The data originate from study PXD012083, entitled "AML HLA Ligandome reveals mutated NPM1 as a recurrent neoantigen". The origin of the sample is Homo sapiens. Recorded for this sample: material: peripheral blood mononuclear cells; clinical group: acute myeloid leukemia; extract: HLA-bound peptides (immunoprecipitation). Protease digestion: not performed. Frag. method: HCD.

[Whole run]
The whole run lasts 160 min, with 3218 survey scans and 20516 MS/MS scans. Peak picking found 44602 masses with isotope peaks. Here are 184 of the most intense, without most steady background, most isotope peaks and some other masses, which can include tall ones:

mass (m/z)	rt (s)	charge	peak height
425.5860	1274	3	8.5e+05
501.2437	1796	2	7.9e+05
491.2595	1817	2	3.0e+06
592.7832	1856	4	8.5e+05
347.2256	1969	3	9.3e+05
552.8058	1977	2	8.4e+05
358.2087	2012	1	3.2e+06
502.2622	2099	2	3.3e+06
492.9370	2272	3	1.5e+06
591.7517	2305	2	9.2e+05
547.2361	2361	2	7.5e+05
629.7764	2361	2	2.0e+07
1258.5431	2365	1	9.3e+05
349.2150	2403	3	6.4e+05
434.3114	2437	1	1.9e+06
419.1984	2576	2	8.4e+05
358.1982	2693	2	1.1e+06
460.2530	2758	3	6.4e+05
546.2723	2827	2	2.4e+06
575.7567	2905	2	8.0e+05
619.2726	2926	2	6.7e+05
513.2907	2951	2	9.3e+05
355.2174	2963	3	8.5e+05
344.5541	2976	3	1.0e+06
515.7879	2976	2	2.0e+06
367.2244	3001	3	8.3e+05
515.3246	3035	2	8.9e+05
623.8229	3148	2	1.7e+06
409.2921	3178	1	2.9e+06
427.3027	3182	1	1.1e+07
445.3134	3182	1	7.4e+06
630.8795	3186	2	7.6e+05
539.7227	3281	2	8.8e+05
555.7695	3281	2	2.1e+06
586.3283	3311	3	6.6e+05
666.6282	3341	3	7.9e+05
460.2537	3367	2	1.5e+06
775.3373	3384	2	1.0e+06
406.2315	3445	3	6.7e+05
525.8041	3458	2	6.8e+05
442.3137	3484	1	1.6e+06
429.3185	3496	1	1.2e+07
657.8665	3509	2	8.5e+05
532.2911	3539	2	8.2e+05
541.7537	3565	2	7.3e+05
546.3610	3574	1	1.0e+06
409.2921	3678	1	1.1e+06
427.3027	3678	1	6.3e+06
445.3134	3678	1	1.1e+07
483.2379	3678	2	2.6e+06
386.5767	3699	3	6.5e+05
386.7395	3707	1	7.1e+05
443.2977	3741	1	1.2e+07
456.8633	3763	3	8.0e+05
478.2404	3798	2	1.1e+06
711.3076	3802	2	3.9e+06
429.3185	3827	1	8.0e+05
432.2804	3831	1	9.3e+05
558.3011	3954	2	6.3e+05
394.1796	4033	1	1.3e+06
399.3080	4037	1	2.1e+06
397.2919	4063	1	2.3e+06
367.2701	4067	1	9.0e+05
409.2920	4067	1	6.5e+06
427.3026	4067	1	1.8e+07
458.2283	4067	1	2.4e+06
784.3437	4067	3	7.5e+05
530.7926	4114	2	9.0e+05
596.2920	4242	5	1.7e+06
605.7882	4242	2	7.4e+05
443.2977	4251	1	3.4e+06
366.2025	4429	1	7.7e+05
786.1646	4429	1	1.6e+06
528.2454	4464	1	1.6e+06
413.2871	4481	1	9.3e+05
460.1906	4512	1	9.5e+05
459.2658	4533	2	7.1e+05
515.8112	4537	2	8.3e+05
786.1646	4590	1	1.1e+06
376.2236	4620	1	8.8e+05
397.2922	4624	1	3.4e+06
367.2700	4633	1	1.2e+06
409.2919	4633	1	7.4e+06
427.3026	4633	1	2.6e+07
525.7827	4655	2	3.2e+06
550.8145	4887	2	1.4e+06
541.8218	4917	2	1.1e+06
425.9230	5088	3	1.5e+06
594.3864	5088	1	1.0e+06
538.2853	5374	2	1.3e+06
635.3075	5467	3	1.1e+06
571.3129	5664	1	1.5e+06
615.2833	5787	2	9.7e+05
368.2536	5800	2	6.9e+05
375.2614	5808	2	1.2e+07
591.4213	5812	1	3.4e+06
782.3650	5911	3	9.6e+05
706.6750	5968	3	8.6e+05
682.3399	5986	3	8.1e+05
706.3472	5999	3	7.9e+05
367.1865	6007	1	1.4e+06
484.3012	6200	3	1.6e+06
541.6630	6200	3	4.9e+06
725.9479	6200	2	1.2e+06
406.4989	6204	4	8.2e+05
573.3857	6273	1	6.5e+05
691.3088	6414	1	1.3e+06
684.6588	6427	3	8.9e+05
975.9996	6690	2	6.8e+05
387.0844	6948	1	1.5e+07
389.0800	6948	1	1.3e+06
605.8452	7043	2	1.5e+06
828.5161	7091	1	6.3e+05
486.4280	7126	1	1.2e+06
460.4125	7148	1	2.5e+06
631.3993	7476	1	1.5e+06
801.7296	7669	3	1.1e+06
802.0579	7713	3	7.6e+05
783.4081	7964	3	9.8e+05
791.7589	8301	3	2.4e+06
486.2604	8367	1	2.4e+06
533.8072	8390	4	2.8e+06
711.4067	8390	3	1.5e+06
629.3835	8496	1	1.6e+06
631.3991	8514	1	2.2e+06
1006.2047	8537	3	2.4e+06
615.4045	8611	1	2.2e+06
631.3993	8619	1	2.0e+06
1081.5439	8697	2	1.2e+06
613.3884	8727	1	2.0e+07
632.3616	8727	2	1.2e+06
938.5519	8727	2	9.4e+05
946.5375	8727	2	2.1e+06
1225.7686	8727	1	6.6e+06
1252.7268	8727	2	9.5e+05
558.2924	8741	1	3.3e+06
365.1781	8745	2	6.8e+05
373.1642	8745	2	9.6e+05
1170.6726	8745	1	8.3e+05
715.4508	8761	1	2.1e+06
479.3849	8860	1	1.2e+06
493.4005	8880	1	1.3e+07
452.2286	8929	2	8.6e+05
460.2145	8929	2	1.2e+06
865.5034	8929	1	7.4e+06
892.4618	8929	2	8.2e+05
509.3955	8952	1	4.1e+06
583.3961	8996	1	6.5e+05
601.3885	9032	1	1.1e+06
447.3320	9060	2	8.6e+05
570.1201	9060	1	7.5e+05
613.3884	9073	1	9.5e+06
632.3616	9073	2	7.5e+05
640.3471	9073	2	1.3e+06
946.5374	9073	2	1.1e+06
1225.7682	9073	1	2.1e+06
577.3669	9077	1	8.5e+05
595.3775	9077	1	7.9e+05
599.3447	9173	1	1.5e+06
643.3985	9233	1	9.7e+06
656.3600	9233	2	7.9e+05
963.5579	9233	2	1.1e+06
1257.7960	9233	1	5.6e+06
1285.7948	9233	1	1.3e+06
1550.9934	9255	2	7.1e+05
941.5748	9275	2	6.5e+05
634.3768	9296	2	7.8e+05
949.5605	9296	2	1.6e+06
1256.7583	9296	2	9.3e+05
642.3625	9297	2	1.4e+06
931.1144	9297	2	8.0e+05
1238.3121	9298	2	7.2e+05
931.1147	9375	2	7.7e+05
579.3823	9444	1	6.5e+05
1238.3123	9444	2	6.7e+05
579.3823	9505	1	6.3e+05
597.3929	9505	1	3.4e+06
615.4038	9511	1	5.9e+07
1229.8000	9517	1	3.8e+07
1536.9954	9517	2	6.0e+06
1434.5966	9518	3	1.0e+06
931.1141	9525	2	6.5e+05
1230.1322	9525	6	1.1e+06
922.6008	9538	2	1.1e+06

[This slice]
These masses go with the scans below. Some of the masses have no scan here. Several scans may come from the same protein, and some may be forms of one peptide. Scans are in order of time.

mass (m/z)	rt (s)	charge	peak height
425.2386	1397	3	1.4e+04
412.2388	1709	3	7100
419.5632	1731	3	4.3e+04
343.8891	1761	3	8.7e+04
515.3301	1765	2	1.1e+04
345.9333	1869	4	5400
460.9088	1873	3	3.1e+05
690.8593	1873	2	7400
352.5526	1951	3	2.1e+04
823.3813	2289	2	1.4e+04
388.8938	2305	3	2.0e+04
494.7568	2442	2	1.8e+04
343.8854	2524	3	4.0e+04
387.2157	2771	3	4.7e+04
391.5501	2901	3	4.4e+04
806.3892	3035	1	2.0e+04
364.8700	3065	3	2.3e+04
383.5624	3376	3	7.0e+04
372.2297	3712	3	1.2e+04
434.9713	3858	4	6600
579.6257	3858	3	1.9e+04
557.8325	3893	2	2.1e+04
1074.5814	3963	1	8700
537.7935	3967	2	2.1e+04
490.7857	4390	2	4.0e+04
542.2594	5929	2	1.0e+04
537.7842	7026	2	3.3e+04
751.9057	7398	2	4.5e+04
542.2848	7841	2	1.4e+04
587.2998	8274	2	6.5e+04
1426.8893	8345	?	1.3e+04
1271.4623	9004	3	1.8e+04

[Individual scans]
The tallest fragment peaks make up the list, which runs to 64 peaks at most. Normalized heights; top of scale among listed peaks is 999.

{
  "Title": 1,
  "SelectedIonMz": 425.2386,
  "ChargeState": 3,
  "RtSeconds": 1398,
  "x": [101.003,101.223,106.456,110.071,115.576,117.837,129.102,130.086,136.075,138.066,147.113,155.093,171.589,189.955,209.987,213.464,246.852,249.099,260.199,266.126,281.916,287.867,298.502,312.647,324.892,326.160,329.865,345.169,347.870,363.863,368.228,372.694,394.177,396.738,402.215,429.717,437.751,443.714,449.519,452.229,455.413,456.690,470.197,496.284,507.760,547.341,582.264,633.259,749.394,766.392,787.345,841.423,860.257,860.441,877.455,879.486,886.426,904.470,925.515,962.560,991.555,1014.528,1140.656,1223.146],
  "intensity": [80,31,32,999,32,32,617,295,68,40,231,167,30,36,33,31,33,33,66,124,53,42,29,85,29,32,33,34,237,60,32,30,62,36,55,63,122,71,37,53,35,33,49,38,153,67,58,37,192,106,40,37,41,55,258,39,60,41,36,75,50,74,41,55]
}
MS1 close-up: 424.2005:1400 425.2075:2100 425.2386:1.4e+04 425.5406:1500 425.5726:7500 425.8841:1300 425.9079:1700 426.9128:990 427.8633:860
Possible peptides: {"HQSDRYVKIK": "secure"}
Protein: Large ribosomal subunit protein eL32 (RPL32, P62910)
Peak assignments: 147.113: y1, 260.199: y2, 266.126: b2, 312.647: b5++, 787.345: b6, 394.177: b6++, 886.426: b7, 443.714: b7++, 1014.528: b8, 507.760: b8++, 129.102: y1-H2O, 130.086: y1-NH3, 991.555: y8-NH3, 496.284: y8-NH3++, 249.099: b2-NH3, 547.341: internal RYVK, 110.071: imm. H, 136.075: imm. Y

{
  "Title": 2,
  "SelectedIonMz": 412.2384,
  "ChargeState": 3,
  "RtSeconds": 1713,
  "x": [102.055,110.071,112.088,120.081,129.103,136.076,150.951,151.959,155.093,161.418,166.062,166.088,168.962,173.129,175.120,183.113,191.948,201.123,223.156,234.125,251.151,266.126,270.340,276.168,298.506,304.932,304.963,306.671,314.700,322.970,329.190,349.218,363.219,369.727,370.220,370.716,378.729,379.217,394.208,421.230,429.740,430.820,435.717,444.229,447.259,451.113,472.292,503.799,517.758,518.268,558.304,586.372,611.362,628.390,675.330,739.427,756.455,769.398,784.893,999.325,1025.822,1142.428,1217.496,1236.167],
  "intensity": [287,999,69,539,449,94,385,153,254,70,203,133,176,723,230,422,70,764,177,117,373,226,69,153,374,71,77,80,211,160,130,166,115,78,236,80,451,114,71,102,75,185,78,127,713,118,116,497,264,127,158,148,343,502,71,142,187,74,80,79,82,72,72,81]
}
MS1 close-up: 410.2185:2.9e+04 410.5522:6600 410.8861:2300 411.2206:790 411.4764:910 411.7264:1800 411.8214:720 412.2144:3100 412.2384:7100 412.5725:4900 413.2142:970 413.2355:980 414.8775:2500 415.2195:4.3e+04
Possible peptides: {"EVLHQPVRTR": "secure"}
Protein: E3 ubiquitin-protein ligase RNF125 (RNF125, Q96EQ8)
Peak assignments: 175.120: y1, 276.168: y2, 628.390: y5, 314.700: y5++, 756.455: y6, 378.729: y6++, 447.259: y7++, 298.506: y7+++, 503.799: y8++, 611.362: y5-NH3, 739.427: y6-NH3, 369.727: y6-H2O++, 370.220: y6-NH3++, 102.055: a1, 201.123: a2, 223.156: internal LH-CO, 251.151: internal LH, 266.126: internal HQ, 110.071: imm. H, 112.088: imm. R-NH3

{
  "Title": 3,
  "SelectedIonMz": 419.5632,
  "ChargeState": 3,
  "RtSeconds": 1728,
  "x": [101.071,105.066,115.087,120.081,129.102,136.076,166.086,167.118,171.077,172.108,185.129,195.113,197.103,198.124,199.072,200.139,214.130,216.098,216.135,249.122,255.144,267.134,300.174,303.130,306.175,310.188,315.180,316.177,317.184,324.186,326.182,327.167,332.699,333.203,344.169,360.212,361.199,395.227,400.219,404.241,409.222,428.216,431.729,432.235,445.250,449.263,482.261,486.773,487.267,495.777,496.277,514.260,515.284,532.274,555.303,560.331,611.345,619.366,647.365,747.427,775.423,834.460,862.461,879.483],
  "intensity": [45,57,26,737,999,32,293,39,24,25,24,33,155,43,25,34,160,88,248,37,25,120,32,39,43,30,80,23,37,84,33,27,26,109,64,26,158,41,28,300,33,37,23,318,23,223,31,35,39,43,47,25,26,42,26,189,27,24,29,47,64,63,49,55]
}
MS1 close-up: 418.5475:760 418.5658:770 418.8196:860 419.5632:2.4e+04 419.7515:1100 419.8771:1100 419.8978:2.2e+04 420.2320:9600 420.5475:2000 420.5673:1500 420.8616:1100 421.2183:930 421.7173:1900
Possible peptides: {"GRFAKSQSKTF": "secure"}
Protein: C3a anaphylatoxin chemotactic receptor (C3AR1, Q16581)
Peak assignments: 166.086: y1, 267.134: y2, 395.227: y3, 482.261: y4, 214.130: b2, 361.199: b3, 432.235: b4, 560.331: b5, 647.365: b6, 324.186: b6++, 775.423: b7, 862.461: b8, 431.729: b8++, 495.777: b9++, 249.122: y2-H2O, 197.103: b2-NH3, 344.169: b3-NH3, 315.180: b6-H2O++, 486.773: b9-H2O++, 487.267: b9-NH3++, 333.203: a3, 404.241: a4, 619.366: a6, 747.427: a7, 834.460: a8, 198.124: internal KS-H2O, 200.139: internal AK, 216.098: internal SQ, 216.135: internal KS, 303.130: internal SQS, 317.184: internal SKT, 101.071: imm. Q, 120.081: imm. F, 496.277: b9++ 13C

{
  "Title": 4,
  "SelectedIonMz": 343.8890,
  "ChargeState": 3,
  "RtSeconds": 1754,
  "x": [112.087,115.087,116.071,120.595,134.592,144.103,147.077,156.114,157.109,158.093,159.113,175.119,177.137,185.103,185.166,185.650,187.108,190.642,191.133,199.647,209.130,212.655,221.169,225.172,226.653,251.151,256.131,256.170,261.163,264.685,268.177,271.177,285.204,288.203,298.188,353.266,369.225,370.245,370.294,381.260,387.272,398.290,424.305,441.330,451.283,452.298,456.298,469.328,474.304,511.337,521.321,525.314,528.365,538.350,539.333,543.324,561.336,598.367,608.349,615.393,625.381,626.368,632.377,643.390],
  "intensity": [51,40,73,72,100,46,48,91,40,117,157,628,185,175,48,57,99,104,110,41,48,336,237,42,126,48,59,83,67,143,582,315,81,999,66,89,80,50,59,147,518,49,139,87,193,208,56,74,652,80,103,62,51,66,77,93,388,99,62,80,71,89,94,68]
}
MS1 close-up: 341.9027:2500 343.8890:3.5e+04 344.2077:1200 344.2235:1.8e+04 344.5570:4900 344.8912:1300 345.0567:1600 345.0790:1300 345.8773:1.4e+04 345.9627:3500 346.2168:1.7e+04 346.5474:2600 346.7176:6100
Possible peptides: {"KRLASSVLR": "secure"}
Protein: Large ribosomal subunit protein eL19 (RPL19, P84098)
Peak assignments: 175.119: y1, 288.203: y2, 387.272: y3, 474.304: y4, 561.336: y5, 632.377: y6, 451.283: y8++, 285.204: b2, 398.290: b3, 199.647: b3++, 469.328: b4, 643.390: b6, 157.109: y1-H2O, 158.093: y1-NH3, 271.177: y2-NH3, 370.245: y3-NH3, 456.298: y4-H2O, 543.324: y5-H2O, 268.177: b2-NH3, 134.592: b2-NH3++, 381.260: b3-NH3, 190.642: b3-H2O++, 191.133: b3-NH3++, 452.298: b4-NH3, 226.653: b4-NH3++, 538.350: b5-H2O, 539.333: b5-NH3, 625.381: b6-H2O, 626.368: b6-NH3, 370.294: a3, 441.330: a4, 615.393: a6, 159.113: internal SV-CO, 187.108: internal SV, 112.087: imm. R-NH3

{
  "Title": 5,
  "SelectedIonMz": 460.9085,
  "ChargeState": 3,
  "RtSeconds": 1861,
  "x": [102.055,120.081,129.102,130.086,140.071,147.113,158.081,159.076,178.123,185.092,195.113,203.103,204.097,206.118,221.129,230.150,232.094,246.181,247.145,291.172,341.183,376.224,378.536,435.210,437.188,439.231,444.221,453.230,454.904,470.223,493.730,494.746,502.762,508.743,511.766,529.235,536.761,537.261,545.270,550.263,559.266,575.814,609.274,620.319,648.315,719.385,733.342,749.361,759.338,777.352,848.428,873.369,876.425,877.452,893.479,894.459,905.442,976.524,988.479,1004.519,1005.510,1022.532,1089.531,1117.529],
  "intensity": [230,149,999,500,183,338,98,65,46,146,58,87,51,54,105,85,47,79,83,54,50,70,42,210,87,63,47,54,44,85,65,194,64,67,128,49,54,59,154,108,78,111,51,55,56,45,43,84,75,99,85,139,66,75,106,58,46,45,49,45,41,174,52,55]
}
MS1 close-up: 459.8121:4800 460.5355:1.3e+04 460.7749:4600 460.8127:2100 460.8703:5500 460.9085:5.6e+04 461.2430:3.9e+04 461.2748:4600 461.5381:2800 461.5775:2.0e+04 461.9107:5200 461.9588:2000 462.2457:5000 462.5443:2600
Possible peptides: {"ETKENERFTVK": "secure"}
Protein: Complement C3 (C3, Q2UVX4, Bos taurus), a common contaminant
Peak assignments: 147.113: y1, 246.181: y2, 893.479: y7, 1022.532: y8, 511.766: y8++, 575.814: y9++, 444.221: b7++, 129.102: y1-H2O, 130.086: y1-NH3, 1004.519: y8-H2O, 1005.510: y8-NH3, 502.762: y8-H2O++, 341.183: b3-H2O, 470.223: b4-H2O, 435.210: b7-H2O++, 508.743: b8-H2O++, 1117.529: b9-H2O, 559.266: b9-H2O++, 102.055: a1, 203.103: a2, 454.904: prec-H2O+++, 529.235: internal ENER, 120.081: imm. F

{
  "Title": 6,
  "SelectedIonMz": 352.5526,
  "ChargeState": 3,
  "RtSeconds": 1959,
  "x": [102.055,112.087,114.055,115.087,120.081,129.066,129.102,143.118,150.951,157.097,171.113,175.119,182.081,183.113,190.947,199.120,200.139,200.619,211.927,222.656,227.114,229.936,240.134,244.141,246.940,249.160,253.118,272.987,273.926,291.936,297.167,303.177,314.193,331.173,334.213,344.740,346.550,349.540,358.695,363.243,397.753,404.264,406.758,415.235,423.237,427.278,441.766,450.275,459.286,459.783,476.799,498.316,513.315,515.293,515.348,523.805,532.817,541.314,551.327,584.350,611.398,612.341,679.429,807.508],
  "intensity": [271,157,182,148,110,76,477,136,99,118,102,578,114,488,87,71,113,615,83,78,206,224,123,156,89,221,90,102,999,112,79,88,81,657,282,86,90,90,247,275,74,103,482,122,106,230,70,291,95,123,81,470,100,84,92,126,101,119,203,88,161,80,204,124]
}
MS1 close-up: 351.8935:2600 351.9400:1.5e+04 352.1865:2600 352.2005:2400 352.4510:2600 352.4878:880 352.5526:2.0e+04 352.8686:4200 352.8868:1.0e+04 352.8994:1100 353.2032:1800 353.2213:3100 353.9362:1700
Possible peptides: {"SRSPLAIRR": "secure"}
Protein: Serine/arginine repetitive matrix protein 2 (SRRM2, Q9UQ35)
Peak assignments: 175.119: y1, 222.656: y3++, 363.243: y6++, 406.758: y7++, 244.141: b2, 331.173: b3, 541.314: b5, 612.341: b6, 314.193: y2-NH3, 427.278: y3-NH3, 498.316: y4-NH3, 611.398: y5-NH3, 397.753: y7-H2O++, 227.114: b2-NH3, 303.177: a3, 513.315: a5, 584.350: a6, 346.550: prec-H2O+++, 112.087: imm. R-NH3

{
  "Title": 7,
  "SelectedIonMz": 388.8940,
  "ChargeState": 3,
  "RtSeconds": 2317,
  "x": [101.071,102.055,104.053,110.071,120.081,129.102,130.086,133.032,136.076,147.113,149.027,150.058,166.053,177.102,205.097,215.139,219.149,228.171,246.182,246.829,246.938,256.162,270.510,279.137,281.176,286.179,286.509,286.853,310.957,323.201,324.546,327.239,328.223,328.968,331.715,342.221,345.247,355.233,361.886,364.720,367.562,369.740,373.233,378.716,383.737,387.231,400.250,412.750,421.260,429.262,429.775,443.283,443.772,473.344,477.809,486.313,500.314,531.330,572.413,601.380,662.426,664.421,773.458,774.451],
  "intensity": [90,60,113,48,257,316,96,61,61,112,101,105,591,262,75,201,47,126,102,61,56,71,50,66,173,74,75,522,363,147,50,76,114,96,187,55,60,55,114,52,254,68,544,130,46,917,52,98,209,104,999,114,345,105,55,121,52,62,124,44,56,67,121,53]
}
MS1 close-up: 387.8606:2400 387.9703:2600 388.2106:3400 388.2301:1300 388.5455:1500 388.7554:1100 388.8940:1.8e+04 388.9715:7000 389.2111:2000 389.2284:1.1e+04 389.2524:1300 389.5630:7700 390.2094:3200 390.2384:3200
Possible peptides: {"RRFKGQILM(ox)": "secure"}
Protein: Large ribosomal subunit protein eL32 (RPL32, P62910)
Peak assignments: 166.053: y1, 279.137: y2, 323.201: b5++, 773.458: b6, 387.231: b6++, 443.772: b7++, 500.314: b8++, 102.055: y1-CH4SO, 215.139: y2-CH4SO, 328.223: y3-CH4SO, 286.179: b4-NH3++, 378.716: b6-NH3++, 367.562: prec-CH4SO+++, 355.233: internal QIL, 101.071: imm. Q, 104.053: imm. M, 120.081: imm. F

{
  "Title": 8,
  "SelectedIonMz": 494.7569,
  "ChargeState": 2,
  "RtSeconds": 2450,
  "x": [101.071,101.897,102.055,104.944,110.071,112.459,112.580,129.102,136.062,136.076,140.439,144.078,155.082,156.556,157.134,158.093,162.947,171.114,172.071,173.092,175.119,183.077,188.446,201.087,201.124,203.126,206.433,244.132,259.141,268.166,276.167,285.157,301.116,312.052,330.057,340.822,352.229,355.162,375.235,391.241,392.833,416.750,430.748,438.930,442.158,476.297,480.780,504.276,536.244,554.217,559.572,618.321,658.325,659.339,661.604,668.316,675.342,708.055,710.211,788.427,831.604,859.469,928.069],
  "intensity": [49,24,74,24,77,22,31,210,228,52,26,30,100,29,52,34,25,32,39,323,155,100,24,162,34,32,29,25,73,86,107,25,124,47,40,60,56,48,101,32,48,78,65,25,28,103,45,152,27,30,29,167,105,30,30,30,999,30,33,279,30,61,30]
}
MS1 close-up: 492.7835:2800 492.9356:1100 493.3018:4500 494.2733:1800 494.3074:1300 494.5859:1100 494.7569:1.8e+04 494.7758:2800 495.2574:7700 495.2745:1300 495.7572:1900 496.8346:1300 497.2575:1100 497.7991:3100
Possible peptides: {"EAIGNEVTR": "secure"}
Protein: Phosphatidylinositol 4-kinase alpha (PI4KA, P42356)
Peak assignments: 175.119: y1, 276.167: y2, 375.235: y3, 504.276: y4, 618.321: y5, 675.342: y6, 788.427: y7, 859.469: y8, 201.087: b2, 158.093: y1-NH3, 259.141: y2-NH3, 244.132: y4-NH3++, 183.077: b2-H2O, 102.055: a1, 173.092: a2, 144.078: internal GN-CO, 171.114: internal IG, 172.071: internal GN, 201.124: internal VT, 285.157: internal IGN, 301.116: internal GNE

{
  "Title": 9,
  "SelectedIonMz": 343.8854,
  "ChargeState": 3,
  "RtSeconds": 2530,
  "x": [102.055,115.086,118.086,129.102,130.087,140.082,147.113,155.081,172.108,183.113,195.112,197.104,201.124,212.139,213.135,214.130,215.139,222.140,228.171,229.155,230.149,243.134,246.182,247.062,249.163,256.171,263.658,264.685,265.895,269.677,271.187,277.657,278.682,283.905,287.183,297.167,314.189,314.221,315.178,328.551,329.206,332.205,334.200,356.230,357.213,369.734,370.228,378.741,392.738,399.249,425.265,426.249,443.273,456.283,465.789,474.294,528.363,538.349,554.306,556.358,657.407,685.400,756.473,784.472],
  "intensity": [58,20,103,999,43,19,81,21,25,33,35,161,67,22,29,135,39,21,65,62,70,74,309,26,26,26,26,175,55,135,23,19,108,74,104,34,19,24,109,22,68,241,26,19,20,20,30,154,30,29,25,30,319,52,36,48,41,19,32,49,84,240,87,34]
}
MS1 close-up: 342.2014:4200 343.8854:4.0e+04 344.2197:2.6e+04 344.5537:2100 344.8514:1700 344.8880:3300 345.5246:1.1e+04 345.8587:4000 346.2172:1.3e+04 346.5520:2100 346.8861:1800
Possible peptides: {"GRTKLEVKV": "secure"}
Protein: AP-2 complex subunit mu (AP2M1, Q96CW1)
Peak assignments: 118.086: y1, 246.182: y2, 474.294: y4, 214.130: b2, 315.178: b3, 443.273: b4, 222.140: b4++, 556.358: b5, 278.682: b5++, 685.400: b6, 784.472: b7, 392.738: b7++, 228.171: y2-H2O, 229.155: y2-NH3, 456.283: y4-H2O, 197.104: b2-NH3, 297.167: b3-H2O, 425.265: b4-H2O, 426.249: b4-NH3, 213.135: b4-H2O++, 538.349: b5-H2O, 269.677: b5-H2O++, 334.200: b6-H2O++, 287.183: a3, 528.363: a5, 657.407: a6, 756.473: a7, 212.139: internal TK-H2O, 215.139: internal LE-CO, 230.149: internal TK, 243.134: internal LE, 357.213: internal EVK, 102.055: imm. E

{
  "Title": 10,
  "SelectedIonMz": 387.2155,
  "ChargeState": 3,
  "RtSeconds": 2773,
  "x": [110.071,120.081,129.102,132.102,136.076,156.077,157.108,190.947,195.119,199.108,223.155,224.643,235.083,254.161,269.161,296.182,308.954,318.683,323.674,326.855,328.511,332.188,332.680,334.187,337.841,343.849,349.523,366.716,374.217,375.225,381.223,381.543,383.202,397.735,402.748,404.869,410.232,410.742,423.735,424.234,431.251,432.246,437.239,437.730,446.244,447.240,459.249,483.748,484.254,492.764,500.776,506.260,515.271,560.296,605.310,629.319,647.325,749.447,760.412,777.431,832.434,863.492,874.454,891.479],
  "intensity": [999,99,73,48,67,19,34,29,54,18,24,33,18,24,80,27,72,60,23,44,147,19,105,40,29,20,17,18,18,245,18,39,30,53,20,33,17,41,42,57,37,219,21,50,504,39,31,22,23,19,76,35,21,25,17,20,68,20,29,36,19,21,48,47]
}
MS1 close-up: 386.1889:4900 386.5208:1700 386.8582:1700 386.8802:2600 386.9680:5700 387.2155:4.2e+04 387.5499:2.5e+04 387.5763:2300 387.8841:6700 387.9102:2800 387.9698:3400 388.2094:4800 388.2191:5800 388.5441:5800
Possible peptides: {"RRYTSLNHL": "secure"}
Protein: DNA-binding protein RFX2 (RFX2, P48378) (or a close relative)
Peak assignments: 132.102: y1, 269.161: y2, 383.202: y3, 157.108: b2++, 332.680: b5++, 777.431: b6, 891.479: b7, 446.244: b7++, 296.182: b2-NH3, 459.249: b3-NH3, 560.296: b4-NH3, 647.325: b5-NH3, 323.674: b5-H2O++, 760.412: b6-NH3, 874.454: b7-NH3, 437.239: b7-H2O++, 437.730: b7-NH3++, 506.260: b8-NH3++, 749.447: a6, 381.543: prec-NH3+++, 110.071: imm. H, 136.076: imm. Y

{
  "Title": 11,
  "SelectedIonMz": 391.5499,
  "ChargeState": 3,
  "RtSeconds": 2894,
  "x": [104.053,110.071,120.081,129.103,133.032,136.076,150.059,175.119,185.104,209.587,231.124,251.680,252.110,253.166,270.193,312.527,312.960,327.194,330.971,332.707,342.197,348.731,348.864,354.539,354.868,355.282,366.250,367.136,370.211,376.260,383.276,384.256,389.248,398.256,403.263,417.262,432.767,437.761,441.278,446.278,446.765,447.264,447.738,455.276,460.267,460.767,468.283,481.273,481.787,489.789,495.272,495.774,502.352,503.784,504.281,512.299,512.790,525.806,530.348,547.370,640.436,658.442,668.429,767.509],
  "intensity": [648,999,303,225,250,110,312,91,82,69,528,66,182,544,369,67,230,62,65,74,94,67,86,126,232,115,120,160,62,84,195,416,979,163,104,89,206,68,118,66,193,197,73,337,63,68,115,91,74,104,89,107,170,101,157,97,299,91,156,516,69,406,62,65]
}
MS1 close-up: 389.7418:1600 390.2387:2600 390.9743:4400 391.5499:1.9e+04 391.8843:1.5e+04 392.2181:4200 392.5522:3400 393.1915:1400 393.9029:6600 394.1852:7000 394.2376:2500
Possible peptides: {"IRIFKHNNM": "secure"}
Protein: Serine palmitoyltransferase 2 (SPTLC2, O15270)
Peak assignments: 150.059: y1, 270.193: b2, 383.276: b3, 530.348: b4, 658.442: b5, 398.256: b6++, 455.276: b7++, 512.299: b8++, 253.166: b2-NH3, 366.250: b3-NH3, 640.436: b5-H2O, 389.248: b6-H2O++, 446.765: b7-NH3++, 503.784: b8-NH3++, 355.282: a3, 502.352: a4, 252.110: internal HN, 417.262: internal RIF, 104.053: imm. M, 110.071: imm. H, 120.081: imm. F, 447.264: b7-NH3++ 13C

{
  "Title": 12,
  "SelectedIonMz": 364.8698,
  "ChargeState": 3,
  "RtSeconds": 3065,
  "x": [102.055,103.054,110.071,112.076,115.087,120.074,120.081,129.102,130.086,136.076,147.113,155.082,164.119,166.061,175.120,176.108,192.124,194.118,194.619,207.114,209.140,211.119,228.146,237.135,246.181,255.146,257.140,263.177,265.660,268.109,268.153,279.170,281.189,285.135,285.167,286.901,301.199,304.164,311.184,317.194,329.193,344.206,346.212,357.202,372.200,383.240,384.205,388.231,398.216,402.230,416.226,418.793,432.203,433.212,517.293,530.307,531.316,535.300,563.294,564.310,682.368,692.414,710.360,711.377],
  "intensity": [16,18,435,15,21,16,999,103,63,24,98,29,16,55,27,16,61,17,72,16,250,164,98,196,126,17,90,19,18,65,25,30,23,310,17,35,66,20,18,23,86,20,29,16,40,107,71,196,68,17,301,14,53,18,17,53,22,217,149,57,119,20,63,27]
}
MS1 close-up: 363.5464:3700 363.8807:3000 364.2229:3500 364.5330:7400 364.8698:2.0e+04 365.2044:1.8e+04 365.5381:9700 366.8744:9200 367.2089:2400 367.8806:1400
Possible peptides: {"ARTSFFHVK": "secure"}
Protein: AP-2 complex subunit mu (AP2M1, Q96CW1)
Peak assignments: 147.113: y1, 246.181: y2, 383.240: y3, 192.124: y3++, 530.307: y4, 265.660: y4++, 228.146: b2, 329.193: b3, 416.226: b4, 563.294: b5, 710.360: b6, 129.102: y1-H2O, 130.086: y1-NH3, 211.119: b2-NH3, 311.184: b3-H2O, 398.216: b4-H2O, 301.199: a3, 388.231: a4, 535.300: a5, 682.368: a6, 209.140: internal HV-CO, 237.135: internal HV, 257.140: internal FH-CO, 285.135: internal FH, 384.205: internal FHV, 432.203: internal FFH, 110.071: imm. H, 120.081: imm. F

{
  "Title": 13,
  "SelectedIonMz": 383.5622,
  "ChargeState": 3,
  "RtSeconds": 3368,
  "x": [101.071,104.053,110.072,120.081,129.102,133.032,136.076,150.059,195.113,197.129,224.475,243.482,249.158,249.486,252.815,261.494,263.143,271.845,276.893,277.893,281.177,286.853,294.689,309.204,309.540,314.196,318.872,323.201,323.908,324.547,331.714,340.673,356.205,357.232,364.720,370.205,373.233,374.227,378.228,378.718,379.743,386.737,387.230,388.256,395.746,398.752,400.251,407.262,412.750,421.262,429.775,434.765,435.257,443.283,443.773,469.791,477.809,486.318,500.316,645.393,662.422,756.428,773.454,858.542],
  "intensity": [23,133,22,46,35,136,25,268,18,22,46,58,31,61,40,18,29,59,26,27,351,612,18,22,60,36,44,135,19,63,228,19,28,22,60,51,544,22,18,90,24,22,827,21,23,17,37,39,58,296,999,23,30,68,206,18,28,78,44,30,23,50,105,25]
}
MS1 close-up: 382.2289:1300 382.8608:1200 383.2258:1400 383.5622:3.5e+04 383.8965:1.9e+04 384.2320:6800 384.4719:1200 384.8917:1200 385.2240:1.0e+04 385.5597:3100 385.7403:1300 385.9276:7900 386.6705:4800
Against scan 7, this peptide measures about 16.00 Da lighter. Shared peaks include scan 7's b5++, b6, b6++, b7++ and b8++. Moved by the same mass: scan 7's y1 to 150.059, y2 to 263.143.
Possible peptides: {"RRFKGQILM": "secure"}
Protein: Large ribosomal subunit protein eL32 (RPL32, P62910)
Peak assignments: 150.059: y1, 263.143: y2, 294.689: b4++, 645.393: b5, 323.201: b5++, 773.454: b6, 387.230: b6++, 443.773: b7++, 500.316: b8++, 314.196: b5-H2O++, 756.428: b6-NH3, 378.228: b6-H2O++, 378.718: b6-NH3++, 434.765: b7-H2O++, 435.257: b7-NH3++, 101.071: imm. Q, 104.053: imm. M, 120.081: imm. F

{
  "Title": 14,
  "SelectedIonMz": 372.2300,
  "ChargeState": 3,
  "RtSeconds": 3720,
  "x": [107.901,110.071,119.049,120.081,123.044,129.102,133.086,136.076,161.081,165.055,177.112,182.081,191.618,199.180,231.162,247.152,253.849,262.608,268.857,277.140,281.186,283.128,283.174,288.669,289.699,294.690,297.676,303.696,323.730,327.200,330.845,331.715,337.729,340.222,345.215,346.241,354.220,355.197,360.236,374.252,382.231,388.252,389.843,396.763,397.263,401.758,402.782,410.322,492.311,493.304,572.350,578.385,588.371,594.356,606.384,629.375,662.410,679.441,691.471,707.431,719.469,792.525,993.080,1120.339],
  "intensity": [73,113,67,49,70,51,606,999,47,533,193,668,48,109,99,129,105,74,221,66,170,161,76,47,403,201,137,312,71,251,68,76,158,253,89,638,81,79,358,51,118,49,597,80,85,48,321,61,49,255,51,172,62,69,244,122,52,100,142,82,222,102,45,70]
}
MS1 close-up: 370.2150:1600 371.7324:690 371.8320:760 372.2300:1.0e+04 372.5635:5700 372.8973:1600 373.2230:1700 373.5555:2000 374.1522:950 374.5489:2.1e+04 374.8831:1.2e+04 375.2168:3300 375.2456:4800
Possible peptides: {"HRAKILITY": "secure"}
Protein: Golgi-associated kinase 1B (GASK1B, Q6UWH4)
Peak assignments: 182.081: y1, 283.128: y2, 493.304: b4, 247.152: b4++, 606.384: b5, 303.696: b5++, 719.469: b6, 360.236: b6++, 277.140: b2-NH3, 588.371: b5-H2O, 294.690: b5-H2O++, 578.385: a5, 691.471: a6, 110.071: imm. H, 136.076: imm. Y

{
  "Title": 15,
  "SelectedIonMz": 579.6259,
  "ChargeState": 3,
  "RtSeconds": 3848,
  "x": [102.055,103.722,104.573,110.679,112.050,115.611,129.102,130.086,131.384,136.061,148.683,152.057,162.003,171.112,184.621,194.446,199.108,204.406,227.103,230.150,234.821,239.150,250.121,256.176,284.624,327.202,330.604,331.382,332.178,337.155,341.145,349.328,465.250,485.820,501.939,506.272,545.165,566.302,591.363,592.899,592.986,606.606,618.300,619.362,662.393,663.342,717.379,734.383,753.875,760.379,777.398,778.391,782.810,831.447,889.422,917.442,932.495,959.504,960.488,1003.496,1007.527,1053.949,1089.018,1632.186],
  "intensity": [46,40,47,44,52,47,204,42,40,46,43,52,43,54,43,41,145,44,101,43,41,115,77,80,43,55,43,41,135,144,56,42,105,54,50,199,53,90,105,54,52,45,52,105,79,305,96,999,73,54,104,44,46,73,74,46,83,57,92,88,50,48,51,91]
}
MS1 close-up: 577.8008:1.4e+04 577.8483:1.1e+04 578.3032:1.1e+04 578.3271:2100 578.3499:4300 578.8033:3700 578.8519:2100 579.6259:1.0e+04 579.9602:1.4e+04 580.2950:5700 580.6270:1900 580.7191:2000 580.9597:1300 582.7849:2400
Possible peptides: {"VRYSLDPENPTKSCK": "secure"}
Protein: Large ribosomal subunit protein uL22 (RPL17, P18621)
Peak assignments: 250.121: y2, 337.155: y3, 465.250: y4, 566.302: y5, 663.342: y6, 332.178: y6++, 777.398: y7, 1003.496: y9, 256.176: b2, 506.272: b4, 619.362: b5, 734.383: b6, 831.447: b7, 960.488: b8, 129.102: y1-H2O, 130.086: y1-NH3, 760.379: y7-NH3, 889.422: y8-NH3, 239.150: b2-NH3, 591.363: a5, 171.112: internal PT-CO, 199.108: internal PT, 227.103: internal PE, 230.150: internal TK, 327.202: internal PTK, 341.145: internal PEN, 102.055: imm. E

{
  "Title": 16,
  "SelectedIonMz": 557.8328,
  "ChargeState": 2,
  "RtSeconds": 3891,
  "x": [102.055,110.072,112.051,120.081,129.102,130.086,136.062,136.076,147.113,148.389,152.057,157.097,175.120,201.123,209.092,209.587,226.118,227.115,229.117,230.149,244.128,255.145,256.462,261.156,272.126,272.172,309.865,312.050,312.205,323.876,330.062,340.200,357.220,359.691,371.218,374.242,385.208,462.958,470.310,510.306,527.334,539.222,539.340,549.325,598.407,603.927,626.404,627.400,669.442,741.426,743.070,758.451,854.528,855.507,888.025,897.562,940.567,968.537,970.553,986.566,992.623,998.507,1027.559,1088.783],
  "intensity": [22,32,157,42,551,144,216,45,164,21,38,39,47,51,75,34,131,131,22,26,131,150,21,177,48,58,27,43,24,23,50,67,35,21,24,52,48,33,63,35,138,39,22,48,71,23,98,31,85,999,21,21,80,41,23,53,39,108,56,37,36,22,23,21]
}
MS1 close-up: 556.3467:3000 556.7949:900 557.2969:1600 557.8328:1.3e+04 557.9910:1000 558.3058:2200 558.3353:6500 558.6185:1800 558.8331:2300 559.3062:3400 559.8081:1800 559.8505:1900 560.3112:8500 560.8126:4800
Possible peptides: {"SRIIGVDINK": "secure"}
Protein: Alcohol dehydrogenase class-3 (ADH5, P11766)
Peak assignments: 147.113: y1, 261.156: y2, 374.242: y3, 758.451: y7, 357.220: b3, 470.310: b4, 527.334: b5, 626.404: b6, 741.426: b7, 371.218: b7++, 129.102: y1-H2O, 130.086: y1-NH3, 244.128: y2-NH3, 227.115: b2-NH3, 340.200: b3-NH3, 510.306: b5-NH3, 598.407: a6, 549.325: prec-NH3++, 157.097: internal GV, 201.123: internal DI-CO, 229.117: internal DI, 272.126: internal GVD, 385.208: internal IGVD

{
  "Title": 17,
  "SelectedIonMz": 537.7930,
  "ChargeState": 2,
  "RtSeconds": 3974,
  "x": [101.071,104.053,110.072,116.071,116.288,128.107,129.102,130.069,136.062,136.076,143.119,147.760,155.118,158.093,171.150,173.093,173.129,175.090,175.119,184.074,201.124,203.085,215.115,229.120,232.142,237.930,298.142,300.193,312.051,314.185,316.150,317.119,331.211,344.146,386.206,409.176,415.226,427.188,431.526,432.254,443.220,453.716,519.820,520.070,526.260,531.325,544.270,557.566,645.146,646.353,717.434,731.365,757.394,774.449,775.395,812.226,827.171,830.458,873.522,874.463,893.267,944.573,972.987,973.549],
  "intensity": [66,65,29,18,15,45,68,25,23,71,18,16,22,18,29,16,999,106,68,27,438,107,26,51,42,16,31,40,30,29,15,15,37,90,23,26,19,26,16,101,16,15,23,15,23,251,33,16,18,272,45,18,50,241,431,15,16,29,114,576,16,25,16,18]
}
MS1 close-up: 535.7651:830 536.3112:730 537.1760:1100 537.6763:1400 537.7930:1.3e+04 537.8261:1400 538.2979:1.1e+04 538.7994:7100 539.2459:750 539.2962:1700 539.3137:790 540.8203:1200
Possible peptides: {"TVVEDVTVGR": "secure"}
Protein: Zinc finger FYVE domain-containing protein 21 (ZFYVE21, Q9BQ24)
Peak assignments: 175.119: y1, 232.142: y2, 331.211: y3, 432.254: y4, 531.325: y5, 646.353: y6, 775.395: y7, 874.463: y8, 973.549: y9, 201.124: b2, 300.193: b3, 544.270: b5, 158.093: y1-NH3, 215.115: y2-NH3, 314.185: y3-NH3, 415.226: y4-NH3, 757.394: y7-H2O, 526.260: b5-H2O, 173.129: a2, 229.120: internal VE, 298.142: internal DVT-H2O, 316.150: internal DVT, 344.146: internal VED

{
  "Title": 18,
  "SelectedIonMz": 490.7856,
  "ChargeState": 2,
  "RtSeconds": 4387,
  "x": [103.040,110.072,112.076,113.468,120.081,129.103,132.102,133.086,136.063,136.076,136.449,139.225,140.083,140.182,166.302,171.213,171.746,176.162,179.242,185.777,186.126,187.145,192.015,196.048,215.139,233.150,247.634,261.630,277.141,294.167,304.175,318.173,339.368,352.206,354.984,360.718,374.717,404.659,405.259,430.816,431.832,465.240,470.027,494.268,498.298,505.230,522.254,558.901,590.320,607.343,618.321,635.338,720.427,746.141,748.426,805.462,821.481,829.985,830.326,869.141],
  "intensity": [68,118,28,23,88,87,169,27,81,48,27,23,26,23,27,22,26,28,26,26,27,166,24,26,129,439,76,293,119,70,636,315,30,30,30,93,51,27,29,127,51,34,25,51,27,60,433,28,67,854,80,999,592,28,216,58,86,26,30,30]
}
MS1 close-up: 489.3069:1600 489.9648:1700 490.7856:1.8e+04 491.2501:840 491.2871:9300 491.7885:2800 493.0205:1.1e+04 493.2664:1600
Possible peptides: {"HRNGGLITL": "secure"}
Protein: Vacuolar-sorting protein SNF8 (SNF8, Q96H20)
Peak assignments: 132.102: y1, 233.150: y2, 294.167: b2, 522.254: b5, 261.630: b5++, 635.338: b6, 318.173: b6++, 748.426: b7, 374.717: b7++, 215.139: y2-H2O, 277.141: b2-NH3, 505.230: b5-NH3, 607.343: a6, 720.427: a7, 110.072: imm. H

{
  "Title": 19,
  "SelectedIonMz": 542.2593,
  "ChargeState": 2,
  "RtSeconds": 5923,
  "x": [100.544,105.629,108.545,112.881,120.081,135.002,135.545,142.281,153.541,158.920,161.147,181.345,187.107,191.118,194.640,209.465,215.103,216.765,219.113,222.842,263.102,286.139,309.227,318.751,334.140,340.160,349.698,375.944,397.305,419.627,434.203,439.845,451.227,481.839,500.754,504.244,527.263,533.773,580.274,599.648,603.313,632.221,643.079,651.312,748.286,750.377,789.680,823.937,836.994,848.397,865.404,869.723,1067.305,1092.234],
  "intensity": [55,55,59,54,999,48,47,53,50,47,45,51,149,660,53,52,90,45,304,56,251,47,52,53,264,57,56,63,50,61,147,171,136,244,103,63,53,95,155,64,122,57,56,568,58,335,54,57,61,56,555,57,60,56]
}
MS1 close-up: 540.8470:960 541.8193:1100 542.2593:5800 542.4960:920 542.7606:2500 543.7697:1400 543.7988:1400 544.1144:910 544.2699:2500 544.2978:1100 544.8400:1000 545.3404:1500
Possible peptides: {"AFDVAEREF": "secure"}
Protein: [F-actin]-monooxygenase MICAL2 (MICAL2, O94851)
Peak assignments: 451.227: y3, 580.274: y4, 651.312: y5, 750.377: y6, 865.404: y7, 219.113: b2, 334.140: b3, 504.244: b5, 434.203: y3-NH3, 191.118: a2, 187.107: internal DV-CO, 215.103: internal DV, 263.102: internal FD, 286.139: internal DVA, 120.081: imm. F

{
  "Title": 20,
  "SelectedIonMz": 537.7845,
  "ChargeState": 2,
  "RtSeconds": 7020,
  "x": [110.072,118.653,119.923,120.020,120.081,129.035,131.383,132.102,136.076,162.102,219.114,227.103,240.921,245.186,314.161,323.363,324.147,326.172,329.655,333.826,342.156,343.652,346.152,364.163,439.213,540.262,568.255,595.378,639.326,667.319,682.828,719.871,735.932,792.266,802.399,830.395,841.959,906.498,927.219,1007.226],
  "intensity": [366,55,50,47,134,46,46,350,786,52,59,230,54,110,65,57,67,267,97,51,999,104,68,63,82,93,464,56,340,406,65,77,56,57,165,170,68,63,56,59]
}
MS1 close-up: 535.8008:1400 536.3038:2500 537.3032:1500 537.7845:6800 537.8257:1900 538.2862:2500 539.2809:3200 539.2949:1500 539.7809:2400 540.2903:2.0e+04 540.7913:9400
Possible peptides: {"FGHPEVYIL": "secure"}
Protein: Cytochrome c oxidase subunit 1 (MT-CO1, P00395)
Peak assignments: 132.102: y1, 245.186: y2, 342.156: b3, 439.213: b4, 568.255: b5, 667.319: b6, 830.395: b7, 324.147: b3-H2O, 314.161: a3, 639.326: a6, 227.103: internal PE, 326.172: internal PEV, 346.152: internal HPE-H2O, 364.163: internal HPE, 110.072: imm. H, 120.081: imm. F, 136.076: imm. Y

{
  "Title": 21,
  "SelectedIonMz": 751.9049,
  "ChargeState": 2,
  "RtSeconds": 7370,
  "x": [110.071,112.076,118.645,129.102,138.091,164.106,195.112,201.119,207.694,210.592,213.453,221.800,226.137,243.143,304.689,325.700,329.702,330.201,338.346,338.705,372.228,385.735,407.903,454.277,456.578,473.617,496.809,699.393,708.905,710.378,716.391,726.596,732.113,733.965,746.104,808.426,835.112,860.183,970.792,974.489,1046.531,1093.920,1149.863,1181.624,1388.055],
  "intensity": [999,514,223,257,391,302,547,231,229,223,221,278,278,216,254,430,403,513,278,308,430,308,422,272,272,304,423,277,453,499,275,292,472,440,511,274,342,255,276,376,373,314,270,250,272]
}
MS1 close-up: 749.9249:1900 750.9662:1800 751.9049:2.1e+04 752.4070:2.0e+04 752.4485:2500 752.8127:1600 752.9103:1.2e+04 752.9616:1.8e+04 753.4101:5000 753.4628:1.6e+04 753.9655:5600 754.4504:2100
Possible peptides: unidentified

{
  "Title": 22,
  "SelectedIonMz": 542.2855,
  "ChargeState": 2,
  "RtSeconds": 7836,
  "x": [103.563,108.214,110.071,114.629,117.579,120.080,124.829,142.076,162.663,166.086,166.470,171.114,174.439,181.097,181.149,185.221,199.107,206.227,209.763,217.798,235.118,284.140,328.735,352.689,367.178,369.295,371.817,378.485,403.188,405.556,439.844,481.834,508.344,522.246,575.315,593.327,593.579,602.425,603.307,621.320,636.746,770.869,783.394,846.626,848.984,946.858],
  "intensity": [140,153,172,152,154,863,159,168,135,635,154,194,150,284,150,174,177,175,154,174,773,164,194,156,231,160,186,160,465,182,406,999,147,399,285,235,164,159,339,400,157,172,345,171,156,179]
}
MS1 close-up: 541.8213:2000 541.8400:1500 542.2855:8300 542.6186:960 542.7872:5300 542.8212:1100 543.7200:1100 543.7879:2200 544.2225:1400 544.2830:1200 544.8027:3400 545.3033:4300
Possible peptides: {"HPWTVPTVF": "favoured"}
Protein: C3a anaphylatoxin chemotactic receptor (C3AR1, Q16581), if the peptide is right
Peak assignments: 166.086: y1, 235.118: b2, 522.246: b4, 621.320: b5, 403.188: b3-H2O, 603.307: b5-H2O, 110.071: imm. H, 120.080: imm. F

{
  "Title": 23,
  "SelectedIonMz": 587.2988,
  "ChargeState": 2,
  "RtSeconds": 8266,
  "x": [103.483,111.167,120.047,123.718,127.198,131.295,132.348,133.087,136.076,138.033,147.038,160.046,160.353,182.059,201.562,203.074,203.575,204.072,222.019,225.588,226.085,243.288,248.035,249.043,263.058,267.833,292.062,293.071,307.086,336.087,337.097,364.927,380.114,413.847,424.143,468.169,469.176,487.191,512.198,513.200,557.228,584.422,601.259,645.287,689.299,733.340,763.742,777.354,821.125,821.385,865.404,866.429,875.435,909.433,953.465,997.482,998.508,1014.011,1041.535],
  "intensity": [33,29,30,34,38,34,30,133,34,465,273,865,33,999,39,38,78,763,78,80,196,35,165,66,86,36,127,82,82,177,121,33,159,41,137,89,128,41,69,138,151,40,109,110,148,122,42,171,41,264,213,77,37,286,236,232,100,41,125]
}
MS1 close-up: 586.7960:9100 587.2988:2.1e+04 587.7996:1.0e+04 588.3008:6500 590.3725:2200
Possible peptides: not identified

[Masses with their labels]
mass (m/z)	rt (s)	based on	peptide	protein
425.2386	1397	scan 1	HQSDRYVKIK	RPL32
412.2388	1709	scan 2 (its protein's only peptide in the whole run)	EVLHQPVRTR	RNF125 (rests on one peptide)
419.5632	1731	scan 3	GRFAKSQSKTF	C3AR1
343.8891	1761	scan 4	KRLASSVLR	RPL19
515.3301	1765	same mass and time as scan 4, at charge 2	KRLASSVLR	RPL19
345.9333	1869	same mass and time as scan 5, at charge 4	ETKENERFTVK	C3 of Bos taurus, a contaminant
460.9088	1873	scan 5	ETKENERFTVK	C3 of Bos taurus, a contaminant
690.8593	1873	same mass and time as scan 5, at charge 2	ETKENERFTVK	C3 of Bos taurus, a contaminant
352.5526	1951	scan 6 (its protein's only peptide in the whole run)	SRSPLAIRR	SRRM2 (rests on one peptide)
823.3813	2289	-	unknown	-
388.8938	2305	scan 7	RRFKGQILM(ox)	RPL32
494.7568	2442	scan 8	EAIGNEVTR	PI4KA
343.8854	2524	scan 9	GRTKLEVKV	AP2M1
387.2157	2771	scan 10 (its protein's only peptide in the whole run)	RRYTSLNHL	RFX2 (or a close relative) (rests on one peptide)
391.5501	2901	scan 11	IRIFKHNNM	SPTLC2
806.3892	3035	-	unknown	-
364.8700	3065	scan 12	ARTSFFHVK	AP2M1
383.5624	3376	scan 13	RRFKGQILM	RPL32
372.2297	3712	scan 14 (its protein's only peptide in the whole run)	HRAKILITY	GASK1B (rests on one peptide)
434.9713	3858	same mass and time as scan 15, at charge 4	VRYSLDPENPTKSCK	RPL17
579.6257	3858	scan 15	VRYSLDPENPTKSCK	RPL17
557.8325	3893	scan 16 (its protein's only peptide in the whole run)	SRIIGVDINK	ADH5 (rests on one peptide)
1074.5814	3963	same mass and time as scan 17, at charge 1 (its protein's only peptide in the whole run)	TVVEDVTVGR	ZFYVE21 (rests on one peptide)
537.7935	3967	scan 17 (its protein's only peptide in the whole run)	TVVEDVTVGR	ZFYVE21 (rests on one peptide)
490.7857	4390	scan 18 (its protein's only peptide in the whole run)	HRNGGLITL	SNF8 (rests on one peptide)
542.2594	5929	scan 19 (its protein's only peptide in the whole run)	AFDVAEREF	MICAL2 (rests on one peptide)
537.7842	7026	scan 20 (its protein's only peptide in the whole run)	FGHPEVYIL	MT-CO1 (rests on one peptide)
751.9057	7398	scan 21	unknown	-
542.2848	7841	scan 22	HPWTVPTVF (uncertain)	C3AR1, if the peptide is right
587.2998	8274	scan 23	unknown	-
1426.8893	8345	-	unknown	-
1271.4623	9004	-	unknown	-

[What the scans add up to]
- Scans 1, 7 and 13: 2 peptides of Large ribosomal subunit protein eL32 (RPL32, P62910). These scans cover residues 23-32 and 47-55 of its 135 residues.
- Scans 9 and 12: 2 peptides of AP-2 complex subunit mu (AP2M1, Q96CW1). These scans cover residues 51-59 and 297-305 of its 435 residues.